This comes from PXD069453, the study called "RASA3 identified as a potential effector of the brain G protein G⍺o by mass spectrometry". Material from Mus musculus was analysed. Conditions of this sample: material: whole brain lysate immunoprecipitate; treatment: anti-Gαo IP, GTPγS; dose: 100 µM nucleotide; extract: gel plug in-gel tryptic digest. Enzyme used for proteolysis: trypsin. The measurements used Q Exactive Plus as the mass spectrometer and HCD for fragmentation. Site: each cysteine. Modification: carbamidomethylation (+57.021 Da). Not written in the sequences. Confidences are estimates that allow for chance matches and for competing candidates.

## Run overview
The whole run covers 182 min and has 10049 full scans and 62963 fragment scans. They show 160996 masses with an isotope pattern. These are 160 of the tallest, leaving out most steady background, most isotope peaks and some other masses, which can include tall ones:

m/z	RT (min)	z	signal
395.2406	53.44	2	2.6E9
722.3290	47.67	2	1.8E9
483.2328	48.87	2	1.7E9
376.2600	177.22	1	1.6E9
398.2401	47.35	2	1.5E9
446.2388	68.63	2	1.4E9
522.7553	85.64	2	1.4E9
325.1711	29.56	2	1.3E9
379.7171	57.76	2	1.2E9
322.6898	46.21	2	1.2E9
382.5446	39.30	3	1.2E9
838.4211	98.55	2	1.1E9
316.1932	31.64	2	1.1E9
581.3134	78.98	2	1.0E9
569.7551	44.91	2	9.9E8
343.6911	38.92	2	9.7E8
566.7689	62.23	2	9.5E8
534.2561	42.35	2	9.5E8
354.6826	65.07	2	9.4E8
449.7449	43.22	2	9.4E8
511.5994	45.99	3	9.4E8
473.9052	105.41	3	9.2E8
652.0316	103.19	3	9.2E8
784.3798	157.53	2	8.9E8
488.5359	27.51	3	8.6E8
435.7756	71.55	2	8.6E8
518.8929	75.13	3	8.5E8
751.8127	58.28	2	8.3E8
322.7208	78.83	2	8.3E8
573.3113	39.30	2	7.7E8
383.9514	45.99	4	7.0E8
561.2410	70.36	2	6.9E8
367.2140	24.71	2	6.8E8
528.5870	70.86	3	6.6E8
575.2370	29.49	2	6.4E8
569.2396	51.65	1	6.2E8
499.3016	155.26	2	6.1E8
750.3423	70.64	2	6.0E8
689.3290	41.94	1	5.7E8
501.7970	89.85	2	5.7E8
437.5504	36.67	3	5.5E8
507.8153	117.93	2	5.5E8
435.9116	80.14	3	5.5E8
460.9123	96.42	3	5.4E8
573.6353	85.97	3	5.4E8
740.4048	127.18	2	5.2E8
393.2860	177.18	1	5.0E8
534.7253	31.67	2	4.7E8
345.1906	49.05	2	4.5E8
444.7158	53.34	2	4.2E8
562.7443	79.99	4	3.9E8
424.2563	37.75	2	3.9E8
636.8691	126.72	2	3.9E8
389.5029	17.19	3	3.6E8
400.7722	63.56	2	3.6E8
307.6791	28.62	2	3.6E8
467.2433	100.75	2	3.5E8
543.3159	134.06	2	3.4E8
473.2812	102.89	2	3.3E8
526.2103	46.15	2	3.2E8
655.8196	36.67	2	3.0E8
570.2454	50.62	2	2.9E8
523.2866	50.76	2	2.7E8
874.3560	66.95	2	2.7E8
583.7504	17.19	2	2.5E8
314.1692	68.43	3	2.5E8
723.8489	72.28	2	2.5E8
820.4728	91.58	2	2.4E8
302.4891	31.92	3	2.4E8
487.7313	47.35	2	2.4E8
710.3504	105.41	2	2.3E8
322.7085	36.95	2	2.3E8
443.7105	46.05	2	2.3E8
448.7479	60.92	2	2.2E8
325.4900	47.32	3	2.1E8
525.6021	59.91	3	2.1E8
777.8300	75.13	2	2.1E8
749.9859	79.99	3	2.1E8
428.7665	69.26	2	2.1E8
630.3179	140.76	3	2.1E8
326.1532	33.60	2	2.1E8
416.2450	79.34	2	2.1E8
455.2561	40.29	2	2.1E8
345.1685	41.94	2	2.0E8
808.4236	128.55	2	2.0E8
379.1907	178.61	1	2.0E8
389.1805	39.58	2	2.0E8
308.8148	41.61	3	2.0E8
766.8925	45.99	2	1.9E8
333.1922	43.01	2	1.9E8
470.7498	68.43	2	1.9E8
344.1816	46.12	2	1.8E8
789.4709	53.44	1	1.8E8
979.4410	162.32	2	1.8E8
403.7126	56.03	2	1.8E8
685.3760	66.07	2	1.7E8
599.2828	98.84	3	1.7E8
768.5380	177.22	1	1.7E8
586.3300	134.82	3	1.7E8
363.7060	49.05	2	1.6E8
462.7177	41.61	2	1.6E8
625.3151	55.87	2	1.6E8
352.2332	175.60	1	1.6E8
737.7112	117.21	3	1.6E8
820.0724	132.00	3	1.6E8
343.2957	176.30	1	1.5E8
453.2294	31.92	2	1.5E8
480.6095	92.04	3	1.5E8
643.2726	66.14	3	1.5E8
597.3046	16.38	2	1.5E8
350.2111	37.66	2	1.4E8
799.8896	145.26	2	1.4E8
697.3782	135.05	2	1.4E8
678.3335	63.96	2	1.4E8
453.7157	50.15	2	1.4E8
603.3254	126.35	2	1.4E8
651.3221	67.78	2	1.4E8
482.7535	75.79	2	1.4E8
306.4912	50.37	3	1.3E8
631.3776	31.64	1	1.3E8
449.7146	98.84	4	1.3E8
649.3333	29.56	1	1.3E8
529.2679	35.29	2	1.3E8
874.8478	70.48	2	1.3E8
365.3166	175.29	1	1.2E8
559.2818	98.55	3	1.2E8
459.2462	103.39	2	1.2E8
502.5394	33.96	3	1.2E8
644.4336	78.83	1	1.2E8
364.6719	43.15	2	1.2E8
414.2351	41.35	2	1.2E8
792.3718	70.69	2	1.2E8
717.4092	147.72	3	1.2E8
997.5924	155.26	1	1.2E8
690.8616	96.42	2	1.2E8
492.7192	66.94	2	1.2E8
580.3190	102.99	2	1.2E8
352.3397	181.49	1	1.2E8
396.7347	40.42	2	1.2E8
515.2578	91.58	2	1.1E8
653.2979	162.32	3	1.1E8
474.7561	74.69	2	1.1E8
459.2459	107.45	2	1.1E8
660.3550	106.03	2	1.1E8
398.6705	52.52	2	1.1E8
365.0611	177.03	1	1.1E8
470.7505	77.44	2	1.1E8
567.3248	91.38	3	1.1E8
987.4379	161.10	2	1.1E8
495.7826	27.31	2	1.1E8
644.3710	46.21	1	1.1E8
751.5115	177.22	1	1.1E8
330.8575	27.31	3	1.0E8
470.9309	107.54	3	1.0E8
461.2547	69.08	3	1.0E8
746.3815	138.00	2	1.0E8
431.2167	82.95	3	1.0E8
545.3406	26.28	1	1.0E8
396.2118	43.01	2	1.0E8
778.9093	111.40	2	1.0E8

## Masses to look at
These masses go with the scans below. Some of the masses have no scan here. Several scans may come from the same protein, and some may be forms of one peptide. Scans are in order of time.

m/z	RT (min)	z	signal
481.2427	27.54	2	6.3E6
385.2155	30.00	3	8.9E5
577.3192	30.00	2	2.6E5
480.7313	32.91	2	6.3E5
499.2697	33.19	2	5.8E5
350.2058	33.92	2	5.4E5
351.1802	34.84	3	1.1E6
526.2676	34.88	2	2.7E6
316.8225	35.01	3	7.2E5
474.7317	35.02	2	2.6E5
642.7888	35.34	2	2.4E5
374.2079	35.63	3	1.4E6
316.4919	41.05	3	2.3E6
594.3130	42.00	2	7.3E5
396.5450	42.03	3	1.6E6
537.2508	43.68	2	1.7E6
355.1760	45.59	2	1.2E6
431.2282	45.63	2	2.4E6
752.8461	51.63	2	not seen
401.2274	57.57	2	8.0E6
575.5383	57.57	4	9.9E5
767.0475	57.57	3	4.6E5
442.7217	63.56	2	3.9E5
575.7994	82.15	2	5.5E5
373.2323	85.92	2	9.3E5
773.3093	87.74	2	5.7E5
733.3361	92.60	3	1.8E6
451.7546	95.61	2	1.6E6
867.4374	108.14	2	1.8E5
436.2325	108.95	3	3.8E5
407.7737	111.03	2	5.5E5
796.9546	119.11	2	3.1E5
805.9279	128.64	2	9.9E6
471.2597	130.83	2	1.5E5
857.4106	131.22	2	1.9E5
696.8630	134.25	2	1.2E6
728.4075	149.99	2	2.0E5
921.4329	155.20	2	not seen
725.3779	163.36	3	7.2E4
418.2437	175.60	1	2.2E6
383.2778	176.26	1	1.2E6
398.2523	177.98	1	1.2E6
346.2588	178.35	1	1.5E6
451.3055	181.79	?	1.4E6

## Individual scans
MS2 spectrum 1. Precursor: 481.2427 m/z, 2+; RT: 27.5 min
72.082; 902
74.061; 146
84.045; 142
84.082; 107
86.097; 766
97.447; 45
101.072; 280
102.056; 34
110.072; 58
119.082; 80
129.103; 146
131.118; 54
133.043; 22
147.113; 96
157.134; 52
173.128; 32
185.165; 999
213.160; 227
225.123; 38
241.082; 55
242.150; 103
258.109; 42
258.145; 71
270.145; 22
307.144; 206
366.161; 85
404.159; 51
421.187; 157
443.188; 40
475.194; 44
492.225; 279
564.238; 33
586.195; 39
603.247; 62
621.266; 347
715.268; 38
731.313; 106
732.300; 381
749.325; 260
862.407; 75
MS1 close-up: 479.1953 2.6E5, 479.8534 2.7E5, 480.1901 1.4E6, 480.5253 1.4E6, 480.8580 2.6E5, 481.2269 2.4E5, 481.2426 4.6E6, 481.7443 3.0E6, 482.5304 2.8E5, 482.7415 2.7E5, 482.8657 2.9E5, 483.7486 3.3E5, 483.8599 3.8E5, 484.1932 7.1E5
Candidate sequences: {"VLQEANCK": "firm"}
Protein: Coronin-2B (Coro2b, Q8BH44)
Peak identities: 72.082 = immonium V, 84.045 = immonium E-H2O, 84.082 = immonium K-NH3, 86.097 = immonium L/I, 101.072 = immonium Q, 102.056 = immonium E, 129.103 = y1-H2O, 133.043 = immonium C(cam), 147.113 = y1, 185.165 = a2, 213.160 = b2, 242.150 = internal LQ, 258.109 = internal QE, 307.144 = y2, 366.161 = y6-H2O++, 404.159 = y3-NH3, 421.187 = y3, 443.188 = internal QEAN, 475.194 = y4-NH3, 492.225 = y4, 621.266 = y5, 731.313 = y6-H2O, 732.300 = y6-NH3, 749.325 = y6, 862.407 = y7

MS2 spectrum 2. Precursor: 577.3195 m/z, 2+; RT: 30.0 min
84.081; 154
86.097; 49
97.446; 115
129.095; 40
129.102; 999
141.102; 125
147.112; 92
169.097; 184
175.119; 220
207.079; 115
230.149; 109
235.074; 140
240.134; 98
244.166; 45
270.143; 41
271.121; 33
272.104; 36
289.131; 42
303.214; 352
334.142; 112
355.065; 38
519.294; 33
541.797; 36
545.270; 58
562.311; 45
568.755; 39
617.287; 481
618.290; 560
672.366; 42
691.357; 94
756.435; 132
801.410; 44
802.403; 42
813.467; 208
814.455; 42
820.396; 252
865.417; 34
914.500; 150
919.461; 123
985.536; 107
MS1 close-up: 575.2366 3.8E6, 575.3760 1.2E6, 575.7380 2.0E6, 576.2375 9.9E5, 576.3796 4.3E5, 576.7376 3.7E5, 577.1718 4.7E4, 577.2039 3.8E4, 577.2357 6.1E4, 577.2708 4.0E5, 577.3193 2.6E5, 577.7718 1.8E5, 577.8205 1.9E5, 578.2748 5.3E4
Candidate sequences: {"APATGPVAADKR": "firm"}
Protein: Potassium/sodium hyperpolarization-activated cyclic nucleotide-gated channel 1 (Hcn1, O88704)
Peak identities: 84.081 = immonium K-NH3, 141.102 = a2, 169.097 = b2, 175.119 = y1, 240.134 = b3, 270.143 = internal PAT, 303.214 = y2, 541.797 = y11++, 756.435 = y7, 914.500 = y9, 985.536 = y10

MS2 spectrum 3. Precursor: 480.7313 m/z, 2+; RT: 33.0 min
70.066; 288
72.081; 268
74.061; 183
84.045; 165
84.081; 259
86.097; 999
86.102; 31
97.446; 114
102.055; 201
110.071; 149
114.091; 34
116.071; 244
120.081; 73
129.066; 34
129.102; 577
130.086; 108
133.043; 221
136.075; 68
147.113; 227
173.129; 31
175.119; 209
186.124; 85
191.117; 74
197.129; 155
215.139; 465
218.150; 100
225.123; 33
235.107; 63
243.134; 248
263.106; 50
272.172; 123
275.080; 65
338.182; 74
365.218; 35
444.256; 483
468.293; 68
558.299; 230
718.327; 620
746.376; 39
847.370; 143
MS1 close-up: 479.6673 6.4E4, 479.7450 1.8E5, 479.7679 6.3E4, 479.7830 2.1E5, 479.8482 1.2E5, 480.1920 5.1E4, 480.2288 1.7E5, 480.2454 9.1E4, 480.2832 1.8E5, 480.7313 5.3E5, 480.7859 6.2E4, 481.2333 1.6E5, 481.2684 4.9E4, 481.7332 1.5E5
Candidate sequences: {"LECNPTAR": "firm"}
Protein: Rap1 GTPase-activating protein 1 (Rap1gap, A2ALS5)
Peak identities: 70.066 = immonium P, 74.061 = immonium T, 84.045 = immonium E-H2O, 86.097 = immonium L/I, 102.055 = immonium E, 133.043 = immonium C(cam), 175.119 = y1, 215.139 = a2, 225.123 = b2-H2O, 243.134 = b2, 275.080 = internal CN, 444.256 = y4, 558.299 = y5, 718.327 = y6, 847.370 = y7

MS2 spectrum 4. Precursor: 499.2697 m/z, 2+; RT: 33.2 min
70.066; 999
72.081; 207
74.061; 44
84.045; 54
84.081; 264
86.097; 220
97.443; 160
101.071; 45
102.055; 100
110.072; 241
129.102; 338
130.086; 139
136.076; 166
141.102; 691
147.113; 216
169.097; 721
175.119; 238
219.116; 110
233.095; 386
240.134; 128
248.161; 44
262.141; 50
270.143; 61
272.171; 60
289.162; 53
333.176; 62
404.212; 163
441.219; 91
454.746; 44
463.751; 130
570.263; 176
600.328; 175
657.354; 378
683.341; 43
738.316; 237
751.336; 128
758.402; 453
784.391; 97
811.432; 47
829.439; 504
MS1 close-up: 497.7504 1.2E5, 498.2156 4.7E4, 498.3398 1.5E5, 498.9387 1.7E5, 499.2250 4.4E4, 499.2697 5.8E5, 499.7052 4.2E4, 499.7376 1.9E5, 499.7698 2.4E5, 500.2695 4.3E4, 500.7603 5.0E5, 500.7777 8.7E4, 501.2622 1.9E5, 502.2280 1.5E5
Against scan 2, the neutral mass is about 156.10 Da lighter. Shared peaks include scan 2's b2 and b3. Shifted by that mass, divided by the ion's charge: that scan's y2 to 147.113 (y1 here), y7 to 600.328 (y6 here), y9 to 758.402 (y8 here), y10 to 829.439 (y9 here), y11++ to 463.751 (y10++ here).
Candidate sequences: {"APATGPVAADK": "firm"}
Protein: Potassium/sodium hyperpolarization-activated cyclic nucleotide-gated channel 1 (Hcn1, O88704)
Peak identities: 70.066 = immonium P, 72.081 = immonium V, 74.061 = immonium T, 84.081 = immonium K-NH3, 129.102 = y1-H2O, 130.086 = y1-NH3, 141.102 = a2, 147.113 = y1, 169.097 = b2, 240.134 = b3, 262.141 = y2, 270.143 = internal PAT, 333.176 = y3, 404.212 = y4, 454.746 = y10-H2O++, 463.751 = y10++, 600.328 = y6, 657.354 = y7, 758.402 = y8, 811.432 = y9-H2O, 829.439 = y9

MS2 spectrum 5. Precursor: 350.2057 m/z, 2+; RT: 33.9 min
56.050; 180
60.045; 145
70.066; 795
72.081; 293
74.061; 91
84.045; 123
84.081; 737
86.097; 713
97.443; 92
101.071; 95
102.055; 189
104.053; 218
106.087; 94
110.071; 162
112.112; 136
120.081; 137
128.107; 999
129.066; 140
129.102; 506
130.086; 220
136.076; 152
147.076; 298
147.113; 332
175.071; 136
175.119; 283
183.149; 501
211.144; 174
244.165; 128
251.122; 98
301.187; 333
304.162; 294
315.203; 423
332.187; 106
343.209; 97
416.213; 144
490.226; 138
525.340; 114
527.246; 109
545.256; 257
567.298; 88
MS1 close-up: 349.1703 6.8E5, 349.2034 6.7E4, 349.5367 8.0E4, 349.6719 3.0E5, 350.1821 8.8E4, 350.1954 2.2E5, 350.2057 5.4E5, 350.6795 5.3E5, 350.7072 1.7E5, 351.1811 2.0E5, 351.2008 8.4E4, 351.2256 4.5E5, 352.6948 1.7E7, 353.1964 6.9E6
Candidate sequences: {"SSPLPAK": "fair"}
Protein: 7SK snRNA methylphosphate capping enzyme (Mepce, Q8K3A9) (or a close relative), if the peptide is right
Peak identities: 60.045 = a1, 70.066 = immonium P, 84.081 = immonium K-NH3, 86.097 = immonium L/I, 129.102 = y1-H2O, 130.086 = y1-NH3, 147.076 = a2, 147.113 = y1, 175.071 = b2, 315.203 = y3, 525.340 = y5

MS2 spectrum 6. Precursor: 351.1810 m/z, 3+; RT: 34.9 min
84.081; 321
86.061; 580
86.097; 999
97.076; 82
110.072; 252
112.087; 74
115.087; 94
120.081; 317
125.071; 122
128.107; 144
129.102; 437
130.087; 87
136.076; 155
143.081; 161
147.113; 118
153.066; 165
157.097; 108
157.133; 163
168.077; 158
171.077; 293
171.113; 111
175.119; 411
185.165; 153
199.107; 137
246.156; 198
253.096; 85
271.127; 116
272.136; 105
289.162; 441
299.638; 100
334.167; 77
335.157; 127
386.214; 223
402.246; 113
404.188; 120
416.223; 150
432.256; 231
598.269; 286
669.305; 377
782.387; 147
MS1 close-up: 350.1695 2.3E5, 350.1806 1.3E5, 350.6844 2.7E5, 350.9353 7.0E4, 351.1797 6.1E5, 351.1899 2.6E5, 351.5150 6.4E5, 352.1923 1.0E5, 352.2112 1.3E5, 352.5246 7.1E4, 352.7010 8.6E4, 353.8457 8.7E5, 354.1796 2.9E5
Candidate sequences: {"[Acetyl]-AGVLAGHDNR": "good"}
Protein: Guanine nucleotide-binding protein G(I)/G(S)/G(T) subunit beta-1 (Gnb1, P62874) (or a close relative)
Peak identities: 86.061 = a1, 86.097 = immonium L/I, 110.072 = immonium H, 112.087 = immonium R-NH3, 129.102 = internal GV-CO, 143.081 = a2, 153.066 = b2-H2O, 157.097 = internal GV, 171.077 = b2, 175.119 = y1, 271.127 = y4++, 272.136 = y2-NH3, 289.162 = y2, 299.638 = y5++, 335.157 = y6++, 404.188 = y3, 598.269 = y5, 669.305 = y6, 782.387 = y7

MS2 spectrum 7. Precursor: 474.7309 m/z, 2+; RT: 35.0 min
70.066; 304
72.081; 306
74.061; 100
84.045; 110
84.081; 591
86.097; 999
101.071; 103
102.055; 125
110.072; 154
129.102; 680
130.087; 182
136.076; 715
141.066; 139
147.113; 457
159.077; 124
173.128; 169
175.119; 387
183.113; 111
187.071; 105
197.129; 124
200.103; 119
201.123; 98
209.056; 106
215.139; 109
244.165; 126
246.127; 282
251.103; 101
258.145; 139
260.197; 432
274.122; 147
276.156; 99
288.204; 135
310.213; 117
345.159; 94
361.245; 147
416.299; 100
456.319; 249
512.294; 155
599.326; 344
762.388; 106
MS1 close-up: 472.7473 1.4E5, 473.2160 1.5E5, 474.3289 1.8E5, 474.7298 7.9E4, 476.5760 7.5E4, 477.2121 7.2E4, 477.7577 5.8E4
Candidate sequences: {"ADYSSHLR": "firm"}
Protein: Stalled ribosome sensor GCN1 (Gcn1, E9PVA8)
Peak identities: 86.097 = immonium L/I, 110.072 = immonium H, 136.076 = immonium Y, 159.077 = a2, 175.119 = y1, 187.071 = b2, 288.204 = y2, 512.294 = y4, 599.326 = y5, 762.388 = y6

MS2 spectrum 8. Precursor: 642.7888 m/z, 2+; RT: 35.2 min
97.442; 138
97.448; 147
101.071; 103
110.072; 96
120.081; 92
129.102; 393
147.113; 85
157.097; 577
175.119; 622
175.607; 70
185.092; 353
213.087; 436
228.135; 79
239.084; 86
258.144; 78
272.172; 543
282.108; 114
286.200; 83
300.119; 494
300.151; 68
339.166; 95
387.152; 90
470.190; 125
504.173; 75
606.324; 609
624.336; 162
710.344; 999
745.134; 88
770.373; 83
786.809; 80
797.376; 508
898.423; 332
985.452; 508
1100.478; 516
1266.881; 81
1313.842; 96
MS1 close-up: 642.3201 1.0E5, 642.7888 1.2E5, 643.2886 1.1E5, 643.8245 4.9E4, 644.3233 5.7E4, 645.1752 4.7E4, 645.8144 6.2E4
Candidate sequences: {"SPDSTSPSYSTR": "firm"}
Protein: Trafficking protein particle complex subunit 12 (Trappc12, Q8K2L8)
Peak identities: 157.097 = a2, 175.119 = y1, 185.092 = b2, 213.087 = internal PD, 282.108 = b3-H2O, 300.119 = b3, 387.152 = b4, 470.190 = b5-H2O, 710.344 = y6, 797.376 = y7, 898.423 = y8, 985.452 = y9, 1100.478 = y10

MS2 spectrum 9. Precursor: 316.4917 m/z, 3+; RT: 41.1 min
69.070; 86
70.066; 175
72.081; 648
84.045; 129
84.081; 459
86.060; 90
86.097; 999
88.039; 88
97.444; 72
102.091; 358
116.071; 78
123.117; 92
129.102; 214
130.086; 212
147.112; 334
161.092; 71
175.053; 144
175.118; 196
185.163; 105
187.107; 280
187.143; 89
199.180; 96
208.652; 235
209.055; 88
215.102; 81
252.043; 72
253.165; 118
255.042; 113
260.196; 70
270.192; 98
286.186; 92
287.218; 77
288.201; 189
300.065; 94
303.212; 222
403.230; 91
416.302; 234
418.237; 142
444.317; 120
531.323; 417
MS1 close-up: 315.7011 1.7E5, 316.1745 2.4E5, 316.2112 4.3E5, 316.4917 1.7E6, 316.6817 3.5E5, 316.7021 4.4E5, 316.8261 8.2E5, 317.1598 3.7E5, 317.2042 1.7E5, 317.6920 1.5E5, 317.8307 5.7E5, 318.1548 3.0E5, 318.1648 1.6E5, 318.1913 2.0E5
Candidate sequences: unidentified

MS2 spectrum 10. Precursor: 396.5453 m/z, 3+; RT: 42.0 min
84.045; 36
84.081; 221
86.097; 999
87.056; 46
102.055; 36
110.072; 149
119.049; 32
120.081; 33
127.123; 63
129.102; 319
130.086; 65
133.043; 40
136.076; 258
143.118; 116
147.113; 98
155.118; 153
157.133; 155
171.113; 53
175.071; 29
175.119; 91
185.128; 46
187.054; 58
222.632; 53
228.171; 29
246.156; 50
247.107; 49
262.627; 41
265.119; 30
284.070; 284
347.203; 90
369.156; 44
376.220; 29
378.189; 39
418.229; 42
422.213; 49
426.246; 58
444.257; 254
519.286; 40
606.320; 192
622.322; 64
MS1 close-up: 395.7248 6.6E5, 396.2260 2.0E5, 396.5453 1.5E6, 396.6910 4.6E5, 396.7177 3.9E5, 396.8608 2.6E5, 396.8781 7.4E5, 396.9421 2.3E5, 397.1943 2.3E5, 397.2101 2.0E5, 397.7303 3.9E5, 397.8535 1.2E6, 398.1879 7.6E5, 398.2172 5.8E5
Candidate sequences: {"VKLECNPTAR": "firm"}
Protein: Rap1 GTPase-activating protein 1 (Rap1gap, A2ALS5)
Peak identities: 84.045 = immonium E-H2O, 84.081 = immonium K-NH3, 86.097 = immonium L/I, 87.056 = immonium N, 102.055 = immonium E, 133.043 = immonium C(cam), 175.119 = y1, 222.632 = y4++, 228.171 = b2, 246.156 = y2, 347.203 = y3, 426.246 = y4-H2O, 444.257 = y4

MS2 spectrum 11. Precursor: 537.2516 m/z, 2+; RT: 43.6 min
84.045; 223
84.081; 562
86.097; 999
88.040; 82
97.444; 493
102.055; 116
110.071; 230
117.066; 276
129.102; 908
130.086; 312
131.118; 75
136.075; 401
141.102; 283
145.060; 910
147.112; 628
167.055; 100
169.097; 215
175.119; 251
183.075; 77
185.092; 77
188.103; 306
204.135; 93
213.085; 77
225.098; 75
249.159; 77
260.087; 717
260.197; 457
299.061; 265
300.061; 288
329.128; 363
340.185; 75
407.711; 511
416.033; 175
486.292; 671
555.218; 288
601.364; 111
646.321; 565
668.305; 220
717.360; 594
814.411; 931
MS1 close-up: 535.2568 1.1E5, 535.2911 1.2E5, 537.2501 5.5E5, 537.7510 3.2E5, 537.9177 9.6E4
Candidate sequences: {"SGDPACPEIK": "firm"}
Protein: Rap1 GTPase-activating protein 1 (Rap1gap, A2ALS5)
Peak identities: 84.045 = immonium E-H2O, 84.081 = immonium K-NH3, 86.097 = immonium L/I, 88.040 = immonium D, 102.055 = immonium E, 117.066 = a2, 129.102 = y1-H2O, 130.086 = y1-NH3, 141.102 = internal PA-CO, 145.060 = b2, 147.112 = y1, 169.097 = internal PA, 185.092 = internal DP-CO, 213.085 = internal DP, 260.087 = b3, 260.197 = y2, 329.128 = internal PAC, 340.185 = internal PEI, 407.711 = y7++, 486.292 = y4, 555.218 = internal PACPE, 646.321 = y5, 668.305 = internal PACPEI, 717.360 = y6, 814.411 = y7

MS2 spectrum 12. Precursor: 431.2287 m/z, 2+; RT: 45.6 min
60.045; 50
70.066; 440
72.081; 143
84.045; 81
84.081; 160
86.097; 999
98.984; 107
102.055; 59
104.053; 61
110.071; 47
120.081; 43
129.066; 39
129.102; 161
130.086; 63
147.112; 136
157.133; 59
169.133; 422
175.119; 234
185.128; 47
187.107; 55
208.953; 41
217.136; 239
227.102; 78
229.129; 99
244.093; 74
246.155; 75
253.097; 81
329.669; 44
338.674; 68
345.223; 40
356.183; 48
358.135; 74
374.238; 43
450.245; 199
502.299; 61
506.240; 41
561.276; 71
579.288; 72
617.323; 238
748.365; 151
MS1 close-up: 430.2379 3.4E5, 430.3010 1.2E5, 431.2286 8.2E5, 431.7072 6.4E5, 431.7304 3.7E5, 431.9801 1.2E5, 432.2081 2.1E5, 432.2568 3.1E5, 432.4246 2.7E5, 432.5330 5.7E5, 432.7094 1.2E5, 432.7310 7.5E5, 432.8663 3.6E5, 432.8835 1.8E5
Candidate sequences: {"LMDQNLK": "firm"}
Protein: Isoform 2 of Tropomyosin alpha-3 chain (Tpm3, P21107-2) (or a close relative)
Peak identities: 84.045 = immonium Q-NH3, 84.081 = immonium K-NH3, 86.097 = immonium L/I, 104.053 = immonium M, 129.102 = y1-H2O, 130.086 = y1-NH3, 147.112 = y1, 217.136 = a2, 358.135 = internal DQN, 374.238 = y3, 502.299 = y4, 617.323 = y5, 748.365 = y6

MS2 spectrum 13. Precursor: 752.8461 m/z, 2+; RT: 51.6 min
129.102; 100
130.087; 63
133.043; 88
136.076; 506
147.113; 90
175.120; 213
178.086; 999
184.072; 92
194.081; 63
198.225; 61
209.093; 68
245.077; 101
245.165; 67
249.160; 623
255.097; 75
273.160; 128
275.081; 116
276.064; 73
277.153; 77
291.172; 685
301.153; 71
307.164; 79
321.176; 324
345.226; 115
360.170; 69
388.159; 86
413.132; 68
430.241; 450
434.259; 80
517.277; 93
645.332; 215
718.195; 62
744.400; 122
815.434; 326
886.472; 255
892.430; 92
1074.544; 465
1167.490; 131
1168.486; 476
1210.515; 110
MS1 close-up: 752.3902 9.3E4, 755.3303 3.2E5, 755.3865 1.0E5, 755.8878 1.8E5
Candidate sequences: {"EGDESTAAVQGN[Deamidated]GLR": "good"}
Protein: Na(+)/dicarboxylate cotransporter 3 (Slc13a3, Q91Y63)
Peak identities: 175.120 = y1, 345.226 = y3, 413.132 = b4-H2O, 517.277 = y5, 645.332 = y6, 744.400 = y7, 815.434 = y8, 886.472 = y9, 1074.544 = y11

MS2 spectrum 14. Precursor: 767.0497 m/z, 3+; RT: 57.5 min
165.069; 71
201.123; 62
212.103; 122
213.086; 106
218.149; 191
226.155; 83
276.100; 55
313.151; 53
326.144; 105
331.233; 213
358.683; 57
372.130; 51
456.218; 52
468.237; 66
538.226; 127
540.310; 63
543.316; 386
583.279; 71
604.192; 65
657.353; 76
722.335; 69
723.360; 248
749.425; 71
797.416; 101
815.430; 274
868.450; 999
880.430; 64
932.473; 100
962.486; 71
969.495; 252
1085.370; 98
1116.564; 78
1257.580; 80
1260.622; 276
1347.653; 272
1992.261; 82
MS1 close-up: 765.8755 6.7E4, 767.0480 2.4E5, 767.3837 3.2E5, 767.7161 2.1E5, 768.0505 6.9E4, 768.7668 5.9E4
Candidate sequences: {"KPNTVSTSHSGSFTPNNPDLAK": "firm"}
Protein: Rap1 GTPase-activating protein 1 (Rap1gap, A2ALS5)
Peak identities: 201.123 = y2-NH3, 212.103 = internal PN, 213.086 = internal PD, 218.149 = y2, 226.155 = b2, 313.151 = internal PNT, 326.144 = internal TSH, 331.233 = y3, 468.237 = b9-NH3++, 538.226 = internal PNNPD, 540.310 = b5, 543.316 = y5, 583.279 = b12-H2O++, 657.353 = y6, 797.416 = b8-H2O, 815.430 = b8, 868.450 = y8, 969.495 = y9, 1116.564 = y10, 1260.622 = y12, 1347.653 = y13

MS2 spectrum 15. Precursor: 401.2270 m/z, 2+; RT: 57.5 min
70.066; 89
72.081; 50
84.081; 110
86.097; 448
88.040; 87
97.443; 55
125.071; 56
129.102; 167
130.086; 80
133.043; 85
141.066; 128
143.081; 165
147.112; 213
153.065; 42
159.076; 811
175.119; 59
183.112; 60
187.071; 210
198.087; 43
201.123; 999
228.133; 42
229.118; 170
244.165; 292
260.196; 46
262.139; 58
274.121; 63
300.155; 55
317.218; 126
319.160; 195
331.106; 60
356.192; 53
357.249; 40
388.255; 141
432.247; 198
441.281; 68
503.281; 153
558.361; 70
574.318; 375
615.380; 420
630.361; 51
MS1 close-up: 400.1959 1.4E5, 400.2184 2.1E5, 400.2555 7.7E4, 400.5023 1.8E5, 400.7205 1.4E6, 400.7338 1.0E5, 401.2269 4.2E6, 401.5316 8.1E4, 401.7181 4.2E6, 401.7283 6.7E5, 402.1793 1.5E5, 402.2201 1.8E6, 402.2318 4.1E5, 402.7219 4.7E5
Candidate sequences: {"DAGGIAGLK": "firm"}
Protein: Amino acid transporter heavy chain SLC3A2 (Slc3a2, P10852)
Peak identities: 84.081 = immonium K-NH3, 86.097 = immonium L/I, 88.040 = a1, 129.102 = y1-H2O, 130.086 = y1-NH3, 147.112 = y1, 159.076 = a2, 187.071 = b2, 228.133 = internal GGI, 260.196 = y2, 317.218 = y3, 388.255 = y4, 558.361 = y6, 615.380 = y7

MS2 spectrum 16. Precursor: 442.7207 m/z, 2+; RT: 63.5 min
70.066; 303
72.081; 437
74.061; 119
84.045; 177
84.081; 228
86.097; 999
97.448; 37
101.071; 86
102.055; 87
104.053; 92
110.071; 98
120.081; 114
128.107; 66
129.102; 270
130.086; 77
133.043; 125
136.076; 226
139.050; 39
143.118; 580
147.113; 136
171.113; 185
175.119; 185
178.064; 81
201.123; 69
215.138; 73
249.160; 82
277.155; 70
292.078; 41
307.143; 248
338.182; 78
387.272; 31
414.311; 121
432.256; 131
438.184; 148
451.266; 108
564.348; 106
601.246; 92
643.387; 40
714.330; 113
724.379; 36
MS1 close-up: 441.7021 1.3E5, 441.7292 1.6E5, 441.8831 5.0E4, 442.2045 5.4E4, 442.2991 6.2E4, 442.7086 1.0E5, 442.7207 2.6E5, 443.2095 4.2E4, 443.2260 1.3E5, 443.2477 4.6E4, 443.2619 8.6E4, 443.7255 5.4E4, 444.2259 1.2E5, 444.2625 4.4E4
Candidate sequences: {"AVLYMCK": "firm"}
Protein: Prostaglandin-H2 D-isomerase (Ptgds, O09114)
Peak identities: 72.081 = immonium V, 84.081 = immonium K-NH3, 86.097 = immonium L/I, 104.053 = immonium M, 129.102 = y1-H2O, 130.086 = y1-NH3, 133.043 = immonium C(cam), 136.076 = immonium Y, 143.118 = a2, 147.113 = y1, 171.113 = b2, 249.160 = internal LY-CO, 277.155 = internal LY, 292.078 = internal MC, 307.143 = y2, 438.184 = y3, 601.246 = y4, 714.330 = y5

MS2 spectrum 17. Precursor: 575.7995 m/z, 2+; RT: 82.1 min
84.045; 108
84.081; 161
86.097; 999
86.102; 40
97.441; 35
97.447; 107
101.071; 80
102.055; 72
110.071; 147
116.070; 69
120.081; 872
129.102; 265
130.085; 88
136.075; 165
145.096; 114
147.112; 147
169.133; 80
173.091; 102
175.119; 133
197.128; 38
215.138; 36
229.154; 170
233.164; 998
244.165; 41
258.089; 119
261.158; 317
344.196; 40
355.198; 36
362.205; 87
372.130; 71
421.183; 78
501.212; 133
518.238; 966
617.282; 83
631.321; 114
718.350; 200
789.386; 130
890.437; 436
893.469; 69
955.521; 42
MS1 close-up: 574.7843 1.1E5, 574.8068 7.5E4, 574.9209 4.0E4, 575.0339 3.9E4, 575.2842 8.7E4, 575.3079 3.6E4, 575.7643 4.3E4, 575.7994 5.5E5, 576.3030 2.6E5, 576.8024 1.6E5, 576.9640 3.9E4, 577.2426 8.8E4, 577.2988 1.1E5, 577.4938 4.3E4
Candidate sequences: {"FITASLPCNK": "firm"}
Protein: Receptor-type tyrosine-protein phosphatase S (Ptprs, B0V2N1)
Peak identities: 84.081 = immonium K-NH3, 86.097 = immonium L/I, 120.081 = immonium F, 129.102 = y1-H2O, 130.085 = y1-NH3, 145.096 = internal TA-CO, 147.112 = y1, 173.091 = internal TA, 197.128 = internal IT-H2O, 215.138 = internal IT, 233.164 = a2, 258.089 = internal PC, 261.158 = b2, 344.196 = b3-H2O, 362.205 = b3, 372.130 = internal PCN, 421.183 = y3, 501.212 = y4-NH3, 518.238 = y4, 631.321 = y5, 718.350 = y6, 789.386 = y7, 890.437 = b8

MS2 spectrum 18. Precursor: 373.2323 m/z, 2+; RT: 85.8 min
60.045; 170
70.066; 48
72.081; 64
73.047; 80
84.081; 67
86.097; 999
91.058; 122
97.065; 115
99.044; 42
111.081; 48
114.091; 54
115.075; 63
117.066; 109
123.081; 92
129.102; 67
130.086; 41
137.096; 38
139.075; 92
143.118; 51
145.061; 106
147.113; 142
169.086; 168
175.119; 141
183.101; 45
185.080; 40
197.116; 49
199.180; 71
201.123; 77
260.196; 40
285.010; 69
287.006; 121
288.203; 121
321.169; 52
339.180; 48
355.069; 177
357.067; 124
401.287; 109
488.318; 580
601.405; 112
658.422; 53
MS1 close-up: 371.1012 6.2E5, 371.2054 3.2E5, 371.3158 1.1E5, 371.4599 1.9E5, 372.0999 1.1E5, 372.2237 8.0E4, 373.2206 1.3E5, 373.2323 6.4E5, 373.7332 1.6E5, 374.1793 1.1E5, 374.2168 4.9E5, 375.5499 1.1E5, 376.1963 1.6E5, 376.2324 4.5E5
Candidate sequences: {"SGLSLLR": "firm"}
Protein: Stalled ribosome sensor GCN1 (Gcn1, E9PVA8) (or a close relative)
Peak identities: 60.045 = a1, 86.097 = immonium L/I, 117.066 = a2, 145.061 = b2, 175.119 = y1, 201.123 = internal LS, 288.203 = y2, 401.287 = y3, 488.318 = y4, 601.405 = y5, 658.422 = y6

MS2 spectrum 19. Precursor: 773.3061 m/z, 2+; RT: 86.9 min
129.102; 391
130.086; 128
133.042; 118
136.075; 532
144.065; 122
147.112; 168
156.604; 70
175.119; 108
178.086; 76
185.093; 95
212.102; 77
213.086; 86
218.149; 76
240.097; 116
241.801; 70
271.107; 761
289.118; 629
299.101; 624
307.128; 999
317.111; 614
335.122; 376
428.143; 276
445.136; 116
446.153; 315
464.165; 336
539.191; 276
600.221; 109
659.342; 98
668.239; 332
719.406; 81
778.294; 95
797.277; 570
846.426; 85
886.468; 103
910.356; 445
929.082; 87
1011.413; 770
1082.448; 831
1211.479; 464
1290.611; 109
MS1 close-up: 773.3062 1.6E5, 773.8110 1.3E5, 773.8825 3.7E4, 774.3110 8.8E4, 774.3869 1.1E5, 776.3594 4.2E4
Candidate sequences: unidentified

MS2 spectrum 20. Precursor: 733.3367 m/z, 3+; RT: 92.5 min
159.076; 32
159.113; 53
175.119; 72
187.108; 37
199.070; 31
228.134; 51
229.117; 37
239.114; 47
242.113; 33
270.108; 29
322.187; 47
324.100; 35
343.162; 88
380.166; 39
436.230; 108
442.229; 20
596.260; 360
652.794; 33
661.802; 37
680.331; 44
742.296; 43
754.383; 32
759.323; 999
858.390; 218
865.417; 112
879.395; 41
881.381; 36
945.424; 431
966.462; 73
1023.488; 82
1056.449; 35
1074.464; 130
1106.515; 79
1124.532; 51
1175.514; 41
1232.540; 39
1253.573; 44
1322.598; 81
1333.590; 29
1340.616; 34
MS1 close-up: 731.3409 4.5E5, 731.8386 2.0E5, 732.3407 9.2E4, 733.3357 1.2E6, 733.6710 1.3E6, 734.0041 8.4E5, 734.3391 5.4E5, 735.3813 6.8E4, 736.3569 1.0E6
Candidate sequences: {"GGLDVTHGQTGTESVYCNFR": "firm"}
Protein: Rap1 GTPase-activating protein 1 (Rap1gap, A2ALS5)
Peak identities: 159.076 = internal TG, 159.113 = internal SV-CO, 175.119 = y1, 187.108 = internal SV, 228.134 = b3, 229.117 = internal LD, 239.114 = internal TH, 322.187 = y2, 324.100 = internal YC, 343.162 = b4, 380.166 = y5++, 436.230 = y3, 442.229 = b5, 596.260 = y4, 661.802 = b14-H2O++, 680.331 = b7, 742.296 = y5-NH3, 759.323 = y5, 858.390 = y6, 865.417 = b9, 945.424 = y7, 966.462 = b10, 1023.488 = b11, 1056.449 = y8-H2O, 1074.464 = y8, 1106.515 = b12-H2O, 1124.532 = b12, 1175.514 = y9, 1232.540 = y10, 1253.573 = b13, 1322.598 = b14-H2O, 1333.590 = y11, 1340.616 = b14

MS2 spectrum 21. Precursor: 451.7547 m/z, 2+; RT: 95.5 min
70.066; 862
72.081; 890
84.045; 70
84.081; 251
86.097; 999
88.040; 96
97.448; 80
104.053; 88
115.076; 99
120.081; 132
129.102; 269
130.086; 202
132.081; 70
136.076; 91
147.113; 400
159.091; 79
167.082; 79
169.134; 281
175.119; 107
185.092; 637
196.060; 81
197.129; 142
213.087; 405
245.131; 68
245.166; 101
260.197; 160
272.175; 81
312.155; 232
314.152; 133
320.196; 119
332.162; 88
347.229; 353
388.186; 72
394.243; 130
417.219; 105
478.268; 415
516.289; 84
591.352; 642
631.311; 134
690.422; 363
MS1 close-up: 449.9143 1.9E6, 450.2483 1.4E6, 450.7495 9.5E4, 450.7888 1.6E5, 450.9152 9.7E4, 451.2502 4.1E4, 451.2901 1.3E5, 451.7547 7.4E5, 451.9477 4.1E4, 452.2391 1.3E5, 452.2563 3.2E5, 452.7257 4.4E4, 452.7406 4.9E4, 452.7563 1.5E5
Candidate sequences: {"DPVLMSLK": "firm"}
Protein: Coronin-2B (Coro2b, Q8BH44)
Peak identities: 70.066 = immonium P, 72.081 = immonium V, 84.081 = immonium K-NH3, 86.097 = immonium L/I, 88.040 = a1, 104.053 = immonium M, 129.102 = y1-H2O, 130.086 = y1-NH3, 147.113 = y1, 169.134 = internal PV-CO, 185.092 = a2, 197.129 = internal PV, 213.087 = b2, 245.131 = internal LM, 260.197 = y2, 312.155 = b3, 314.152 = internal LMS-H2O, 332.162 = internal LMS, 347.229 = y3, 394.243 = y7++, 478.268 = y4, 591.352 = y5, 690.422 = y6

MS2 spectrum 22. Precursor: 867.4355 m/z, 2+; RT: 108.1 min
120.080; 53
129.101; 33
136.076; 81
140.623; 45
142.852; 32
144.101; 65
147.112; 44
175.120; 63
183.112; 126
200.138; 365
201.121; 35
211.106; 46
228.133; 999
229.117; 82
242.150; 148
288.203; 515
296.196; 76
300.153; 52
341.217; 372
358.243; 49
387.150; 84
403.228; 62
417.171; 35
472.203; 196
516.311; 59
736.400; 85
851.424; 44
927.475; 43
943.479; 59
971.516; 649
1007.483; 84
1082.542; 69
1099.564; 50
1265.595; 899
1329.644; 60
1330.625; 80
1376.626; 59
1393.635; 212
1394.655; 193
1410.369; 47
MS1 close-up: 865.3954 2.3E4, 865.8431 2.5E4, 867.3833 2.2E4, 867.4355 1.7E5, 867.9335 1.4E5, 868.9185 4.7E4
Candidate sequences: {"LNIQPSETDYAVDIR": "firm"}
Protein: UDP-glucose:glycoprotein glucosyltransferase 1 (Uggt1, Q6P5E4)
Peak identities: 136.076 = immonium Y, 175.120 = y1, 200.138 = a2, 201.121 = internal DI-CO, 211.106 = b2-NH3, 228.133 = b2, 229.117 = internal DI, 242.150 = internal IQ, 288.203 = y2, 341.217 = b3, 403.228 = y3, 736.400 = y6, 851.424 = y7, 1265.595 = y11, 1376.626 = y12-NH3, 1393.635 = y12

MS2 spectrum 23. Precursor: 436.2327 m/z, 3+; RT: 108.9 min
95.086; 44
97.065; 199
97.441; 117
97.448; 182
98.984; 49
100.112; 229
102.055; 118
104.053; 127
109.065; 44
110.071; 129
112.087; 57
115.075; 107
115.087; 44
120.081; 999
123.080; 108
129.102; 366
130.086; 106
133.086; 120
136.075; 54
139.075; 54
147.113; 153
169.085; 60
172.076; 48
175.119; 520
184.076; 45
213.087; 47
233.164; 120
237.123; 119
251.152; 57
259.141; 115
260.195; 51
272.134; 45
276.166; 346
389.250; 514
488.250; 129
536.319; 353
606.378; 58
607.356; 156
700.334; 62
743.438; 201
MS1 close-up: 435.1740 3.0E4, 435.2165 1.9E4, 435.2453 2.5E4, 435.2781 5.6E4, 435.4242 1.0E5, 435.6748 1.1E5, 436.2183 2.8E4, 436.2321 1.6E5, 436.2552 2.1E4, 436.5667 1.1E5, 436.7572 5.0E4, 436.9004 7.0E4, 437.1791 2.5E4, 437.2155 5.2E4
Candidate sequences: {"MKIDPDAFITR": "firm"}
Protein: Stalled ribosome sensor GCN1 (Gcn1, E9PVA8)
Peak identities: 104.053 = immonium M, 112.087 = immonium R-NH3, 120.081 = immonium F, 175.119 = y1, 213.087 = internal DP, 259.141 = y2-NH3, 276.166 = y2, 389.250 = y3, 488.250 = b4, 536.319 = y4, 607.356 = y5, 700.334 = b6

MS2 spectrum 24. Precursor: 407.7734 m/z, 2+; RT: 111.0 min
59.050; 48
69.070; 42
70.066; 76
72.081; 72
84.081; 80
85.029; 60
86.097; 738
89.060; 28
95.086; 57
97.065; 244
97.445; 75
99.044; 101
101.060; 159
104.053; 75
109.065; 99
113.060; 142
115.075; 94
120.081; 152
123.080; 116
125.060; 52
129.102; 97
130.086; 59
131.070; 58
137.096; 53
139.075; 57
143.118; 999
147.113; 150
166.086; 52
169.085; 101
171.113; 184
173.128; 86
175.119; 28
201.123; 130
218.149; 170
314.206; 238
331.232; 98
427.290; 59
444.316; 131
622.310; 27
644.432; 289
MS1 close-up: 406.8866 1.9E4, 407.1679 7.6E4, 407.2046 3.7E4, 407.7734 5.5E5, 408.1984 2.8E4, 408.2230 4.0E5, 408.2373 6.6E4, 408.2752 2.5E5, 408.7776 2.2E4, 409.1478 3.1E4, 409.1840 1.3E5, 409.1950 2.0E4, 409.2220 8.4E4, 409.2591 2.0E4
Candidate sequences: {"GLSLLLAK": "firm"}
Protein: MAP7 domain-containing protein 2 (Map7d2, A2AG50)
Peak identities: 84.081 = immonium K-NH3, 86.097 = immonium L/I, 129.102 = y1-H2O, 130.086 = y1-NH3, 143.118 = a2, 147.113 = y1, 171.113 = b2, 201.123 = y2-NH3, 218.149 = y2, 314.206 = y3-NH3, 331.232 = y3, 427.290 = y4-NH3, 444.316 = y4, 644.432 = y6

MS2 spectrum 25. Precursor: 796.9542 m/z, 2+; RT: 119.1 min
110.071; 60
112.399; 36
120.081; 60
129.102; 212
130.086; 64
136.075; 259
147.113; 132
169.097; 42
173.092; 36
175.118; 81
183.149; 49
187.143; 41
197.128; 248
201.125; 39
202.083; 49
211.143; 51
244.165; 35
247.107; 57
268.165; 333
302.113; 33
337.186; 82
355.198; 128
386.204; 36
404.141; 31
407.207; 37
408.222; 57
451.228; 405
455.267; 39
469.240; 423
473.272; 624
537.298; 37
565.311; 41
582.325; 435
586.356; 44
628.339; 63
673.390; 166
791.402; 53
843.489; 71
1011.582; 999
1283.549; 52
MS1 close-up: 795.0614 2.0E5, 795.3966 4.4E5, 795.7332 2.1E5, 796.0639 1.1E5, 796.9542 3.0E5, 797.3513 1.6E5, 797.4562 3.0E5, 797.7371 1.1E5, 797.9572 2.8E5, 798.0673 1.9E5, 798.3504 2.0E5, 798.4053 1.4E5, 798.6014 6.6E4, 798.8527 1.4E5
Candidate sequences: {"[Delta:H(2)C(2)]-LGASNLPAGISLPASAK": "good"}
Protein: Amino acid transporter heavy chain SLC3A2 (Slc3a2, P10852)
Peak identities: 129.102 = y1-H2O, 130.086 = y1-NH3, 147.113 = y1, 169.097 = internal PA, 183.149 = internal LP-CO, 197.128 = b2, 201.125 = y2-NH3, 202.083 = internal SN, 211.143 = internal LP, 268.165 = b3, 337.186 = b4-H2O, 355.198 = b4, 386.204 = internal ASNL, 451.228 = b5-H2O, 469.240 = b5, 473.272 = y5, 582.325 = b6, 586.356 = y6, 673.390 = y7, 843.489 = y9, 1011.582 = y11

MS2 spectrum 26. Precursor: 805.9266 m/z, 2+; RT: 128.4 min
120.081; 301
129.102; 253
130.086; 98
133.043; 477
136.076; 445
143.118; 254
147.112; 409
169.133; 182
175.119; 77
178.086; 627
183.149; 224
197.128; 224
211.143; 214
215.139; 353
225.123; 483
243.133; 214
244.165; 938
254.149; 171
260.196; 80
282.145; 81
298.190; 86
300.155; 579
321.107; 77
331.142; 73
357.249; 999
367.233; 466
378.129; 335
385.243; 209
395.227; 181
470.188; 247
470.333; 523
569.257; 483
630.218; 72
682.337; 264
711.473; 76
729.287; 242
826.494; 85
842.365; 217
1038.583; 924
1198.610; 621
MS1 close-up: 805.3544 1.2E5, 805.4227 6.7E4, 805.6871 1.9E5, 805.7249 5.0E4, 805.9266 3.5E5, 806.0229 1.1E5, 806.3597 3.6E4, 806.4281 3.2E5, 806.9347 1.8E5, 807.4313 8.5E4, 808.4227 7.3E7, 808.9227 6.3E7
Candidate sequences: unknown

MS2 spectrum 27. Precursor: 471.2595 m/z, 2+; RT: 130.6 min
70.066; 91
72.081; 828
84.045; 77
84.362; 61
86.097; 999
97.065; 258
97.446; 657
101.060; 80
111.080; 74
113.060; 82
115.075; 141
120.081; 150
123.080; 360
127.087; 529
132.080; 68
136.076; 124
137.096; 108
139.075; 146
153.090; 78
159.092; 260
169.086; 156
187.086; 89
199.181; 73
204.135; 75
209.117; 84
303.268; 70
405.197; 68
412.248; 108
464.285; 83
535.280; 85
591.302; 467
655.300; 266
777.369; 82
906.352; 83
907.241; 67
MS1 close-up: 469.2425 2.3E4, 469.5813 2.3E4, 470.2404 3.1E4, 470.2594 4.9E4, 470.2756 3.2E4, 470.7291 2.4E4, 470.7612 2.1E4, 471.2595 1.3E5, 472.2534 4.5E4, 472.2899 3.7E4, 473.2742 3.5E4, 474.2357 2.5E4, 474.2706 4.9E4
Candidate sequences: not identified

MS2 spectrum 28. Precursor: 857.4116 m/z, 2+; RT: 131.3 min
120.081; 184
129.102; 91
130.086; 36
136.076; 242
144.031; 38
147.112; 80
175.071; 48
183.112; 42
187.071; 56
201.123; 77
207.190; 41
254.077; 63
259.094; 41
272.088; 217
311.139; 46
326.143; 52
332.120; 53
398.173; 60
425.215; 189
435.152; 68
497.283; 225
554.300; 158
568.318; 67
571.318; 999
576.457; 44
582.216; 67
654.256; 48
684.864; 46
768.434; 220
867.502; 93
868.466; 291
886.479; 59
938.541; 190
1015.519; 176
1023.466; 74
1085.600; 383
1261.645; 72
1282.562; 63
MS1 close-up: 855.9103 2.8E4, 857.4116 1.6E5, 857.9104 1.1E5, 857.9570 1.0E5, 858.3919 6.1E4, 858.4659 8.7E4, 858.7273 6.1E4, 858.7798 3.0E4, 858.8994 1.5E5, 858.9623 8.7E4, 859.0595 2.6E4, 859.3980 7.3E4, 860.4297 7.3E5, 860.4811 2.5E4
Candidate sequences: unassigned

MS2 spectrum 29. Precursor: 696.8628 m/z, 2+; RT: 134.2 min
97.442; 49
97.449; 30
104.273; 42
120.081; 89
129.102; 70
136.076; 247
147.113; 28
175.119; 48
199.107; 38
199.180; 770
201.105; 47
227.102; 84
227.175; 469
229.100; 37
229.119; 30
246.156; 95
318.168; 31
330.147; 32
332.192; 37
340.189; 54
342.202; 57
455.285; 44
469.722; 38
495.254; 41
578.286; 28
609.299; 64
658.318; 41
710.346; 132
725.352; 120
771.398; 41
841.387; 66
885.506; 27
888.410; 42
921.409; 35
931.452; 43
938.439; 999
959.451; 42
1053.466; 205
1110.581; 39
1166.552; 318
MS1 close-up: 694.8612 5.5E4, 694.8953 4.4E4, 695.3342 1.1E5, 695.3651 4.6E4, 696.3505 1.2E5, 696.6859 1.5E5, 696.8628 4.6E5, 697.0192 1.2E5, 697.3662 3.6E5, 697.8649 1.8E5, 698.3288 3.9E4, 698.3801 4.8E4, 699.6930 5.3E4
Candidate sequences: {"IILDPMTFSEAR": "firm"}
Protein: Catenin alpha-2 (Ctnna2, Q61301)
Peak identities: 120.081 = immonium F, 175.119 = y1, 199.180 = a2, 201.105 = internal PM-CO, 227.175 = b2, 229.100 = internal PM, 229.119 = internal LD, 246.156 = y2, 330.147 = internal PMT, 342.202 = internal ILD, 455.285 = b4, 469.722 = y8++, 609.299 = y5, 710.346 = y6, 841.387 = y7, 921.409 = y8-NH3, 938.439 = y8, 1053.466 = y9, 1166.552 = y10

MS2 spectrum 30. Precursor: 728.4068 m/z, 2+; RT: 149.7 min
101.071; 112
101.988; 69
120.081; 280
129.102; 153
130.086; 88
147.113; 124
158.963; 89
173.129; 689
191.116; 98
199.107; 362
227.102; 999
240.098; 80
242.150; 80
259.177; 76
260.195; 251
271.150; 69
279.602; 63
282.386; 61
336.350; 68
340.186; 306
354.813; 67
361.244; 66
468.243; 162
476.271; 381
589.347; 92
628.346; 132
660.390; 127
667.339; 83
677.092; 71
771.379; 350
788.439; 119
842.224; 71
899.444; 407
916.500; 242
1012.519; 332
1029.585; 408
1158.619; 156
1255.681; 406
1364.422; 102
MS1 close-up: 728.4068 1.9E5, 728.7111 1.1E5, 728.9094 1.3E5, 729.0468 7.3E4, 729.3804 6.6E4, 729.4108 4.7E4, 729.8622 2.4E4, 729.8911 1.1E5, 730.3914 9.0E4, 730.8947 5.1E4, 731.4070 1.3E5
Candidate sequences: {"SLPELQQALSELK": "firm"}
Protein: NAD(+) hydrolase SARM1 (Sarm1, Q6PDS3)
Peak identities: 101.071 = immonium Q, 129.102 = y1-H2O, 130.086 = y1-NH3, 147.113 = y1, 173.129 = a2, 199.107 = internal PE-CO, 227.102 = internal PE, 242.150 = internal LQ, 260.195 = y2, 340.186 = internal LPE, 468.243 = internal PELQ, 476.271 = y4, 589.347 = y5, 628.346 = y11++, 660.390 = y6, 667.339 = internal PELQQA, 788.439 = y7, 916.500 = y8, 1029.585 = y9, 1158.619 = y10, 1255.681 = y11

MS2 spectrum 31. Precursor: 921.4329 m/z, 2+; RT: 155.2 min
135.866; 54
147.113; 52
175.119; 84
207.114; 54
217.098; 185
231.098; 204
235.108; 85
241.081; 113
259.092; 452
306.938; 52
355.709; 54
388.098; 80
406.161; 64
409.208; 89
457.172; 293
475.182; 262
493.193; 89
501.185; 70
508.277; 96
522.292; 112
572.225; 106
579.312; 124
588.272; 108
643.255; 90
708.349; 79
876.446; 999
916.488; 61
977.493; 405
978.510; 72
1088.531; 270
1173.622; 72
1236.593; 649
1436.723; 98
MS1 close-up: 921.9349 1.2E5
Candidate sequences: {"EEFSIMQTPAGELFDK": "firm"}
Protein: Stalled ribosome sensor GCN1 (Gcn1, E9PVA8)
Peak identities: 147.113 = y1, 207.114 = internal FS-CO, 217.098 = internal FS-H2O, 231.098 = a2, 235.108 = internal FS, 241.081 = b2-H2O, 259.092 = b2, 406.161 = b3, 409.208 = y3, 475.182 = b4-H2O, 493.193 = b4, 522.292 = y4, 588.272 = b5-H2O, 876.446 = y8, 977.493 = y9, 1088.531 = y10-NH3, 1236.593 = y11

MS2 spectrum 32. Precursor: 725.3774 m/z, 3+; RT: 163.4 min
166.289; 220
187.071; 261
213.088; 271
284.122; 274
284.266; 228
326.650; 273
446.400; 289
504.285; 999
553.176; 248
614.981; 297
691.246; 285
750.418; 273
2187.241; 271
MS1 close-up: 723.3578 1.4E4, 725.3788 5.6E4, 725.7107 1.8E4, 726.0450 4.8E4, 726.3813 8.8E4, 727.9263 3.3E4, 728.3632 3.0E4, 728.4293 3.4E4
Candidate sequences: {"GEPDAAPLSAPAFSLVFPM[Oxidation]LK": "tentative"}
Protein: Stalled ribosome sensor GCN1 (Gcn1, E9PVA8), if the peptide is right
Peak identities: 187.071 = b2, 213.088 = internal PD, 284.122 = b3, 504.285 = y4, 750.418 = y6

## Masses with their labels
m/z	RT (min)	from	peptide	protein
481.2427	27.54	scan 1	VLQEANCK	Coro2b
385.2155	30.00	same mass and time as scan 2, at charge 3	APATGPVAADKR	Hcn1
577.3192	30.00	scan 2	APATGPVAADKR	Hcn1
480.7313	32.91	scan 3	LECNPTAR	Rap1gap
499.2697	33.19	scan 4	APATGPVAADK	Hcn1
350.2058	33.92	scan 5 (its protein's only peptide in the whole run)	SSPLPAK (uncertain)	Mepce (or a close relative), if the peptide is right (rests on one peptide)
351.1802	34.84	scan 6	[Acetyl]-AGVLAGHDNR	Gnb1 (or a close relative)
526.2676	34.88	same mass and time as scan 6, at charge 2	[Acetyl]-AGVLAGHDNR	Gnb1 (or a close relative)
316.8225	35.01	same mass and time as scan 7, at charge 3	ADYSSHLR	Gcn1
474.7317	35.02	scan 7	ADYSSHLR	Gcn1
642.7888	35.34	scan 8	SPDSTSPSYSTR	Trappc12
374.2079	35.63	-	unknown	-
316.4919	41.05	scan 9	unknown	-
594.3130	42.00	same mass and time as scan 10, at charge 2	VKLECNPTAR	Rap1gap
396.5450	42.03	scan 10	VKLECNPTAR	Rap1gap
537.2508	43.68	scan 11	SGDPACPEIK	Rap1gap
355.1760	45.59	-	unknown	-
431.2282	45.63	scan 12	LMDQNLK	Tpm3 (or a close relative)
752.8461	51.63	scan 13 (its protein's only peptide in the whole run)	EGDESTAAVQGN[Deamidated]GLR	Slc13a3 (rests on one peptide)
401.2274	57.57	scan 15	DAGGIAGLK	Slc3a2
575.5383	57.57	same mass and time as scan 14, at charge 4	KPNTVSTSHSGSFTPNNPDLAK	Rap1gap
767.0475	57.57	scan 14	KPNTVSTSHSGSFTPNNPDLAK	Rap1gap
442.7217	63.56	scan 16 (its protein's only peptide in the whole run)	AVLYMCK	Ptgds (rests on one peptide)
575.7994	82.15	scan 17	FITASLPCNK	Ptprs
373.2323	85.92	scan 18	SGLSLLR	Gcn1 (or a close relative)
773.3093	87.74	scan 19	unknown	-
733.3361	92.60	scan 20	GGLDVTHGQTGTESVYCNFR	Rap1gap
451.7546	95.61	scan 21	DPVLMSLK	Coro2b
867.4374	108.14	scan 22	LNIQPSETDYAVDIR	Uggt1
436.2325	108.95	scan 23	MKIDPDAFITR	Gcn1
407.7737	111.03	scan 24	GLSLLLAK	Map7d2
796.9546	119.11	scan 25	[Delta:H(2)C(2)]-LGASNLPAGISLPASAK	Slc3a2
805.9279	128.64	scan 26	unknown	-
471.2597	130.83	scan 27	unknown	-
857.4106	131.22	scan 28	unknown	-
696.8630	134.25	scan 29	IILDPMTFSEAR	Ctnna2
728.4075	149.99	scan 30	SLPELQQALSELK	Sarm1
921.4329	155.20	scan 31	EEFSIMQTPAGELFDK	Gcn1
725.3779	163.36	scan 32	GEPDAAPLSAPAFSLVFPM[Oxidation]LK (uncertain)	Gcn1, if the peptide is right
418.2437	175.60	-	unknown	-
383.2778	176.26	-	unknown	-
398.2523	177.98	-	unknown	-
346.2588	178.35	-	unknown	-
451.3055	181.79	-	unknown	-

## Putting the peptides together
- Scans 1 and 21: 2 peptides of Coronin-2B (Coro2b, Q8BH44). These scans cover residues 214-221 and 391-398 of its 480 residues.
- Scans 2 and 4: 2 peptides of Potassium/sodium hyperpolarization-activated cyclic nucleotide-gated channel 1 (Hcn1, O88704). These scans cover residues 25-36 of its 910 residues.
- Scans 3, 10, 11, 14 and 20: 5 peptides of Rap1 GTPase-activating protein 1 (Rap1gap, A2ALS5). These scans cover residues 79-88, 241-260, 451-472 and 639-648 of its 663 residues.
- Scans 7, 18, 23 and 31: 4 peptides of Stalled ribosome sensor GCN1 (Gcn1, E9PVA8). These scans cover residues 694-704, 761-776, 1122-1128 and 2184-2191 of its 2671 residues. 1 of the peptides could also come from a close relative. Scan 32 may belong here too.
- Scans 15 and 25: 2 peptides of Amino acid transporter heavy chain SLC3A2 (Slc3a2, P10852). These scans cover residues 130-138 and 471-487 of its 526 residues.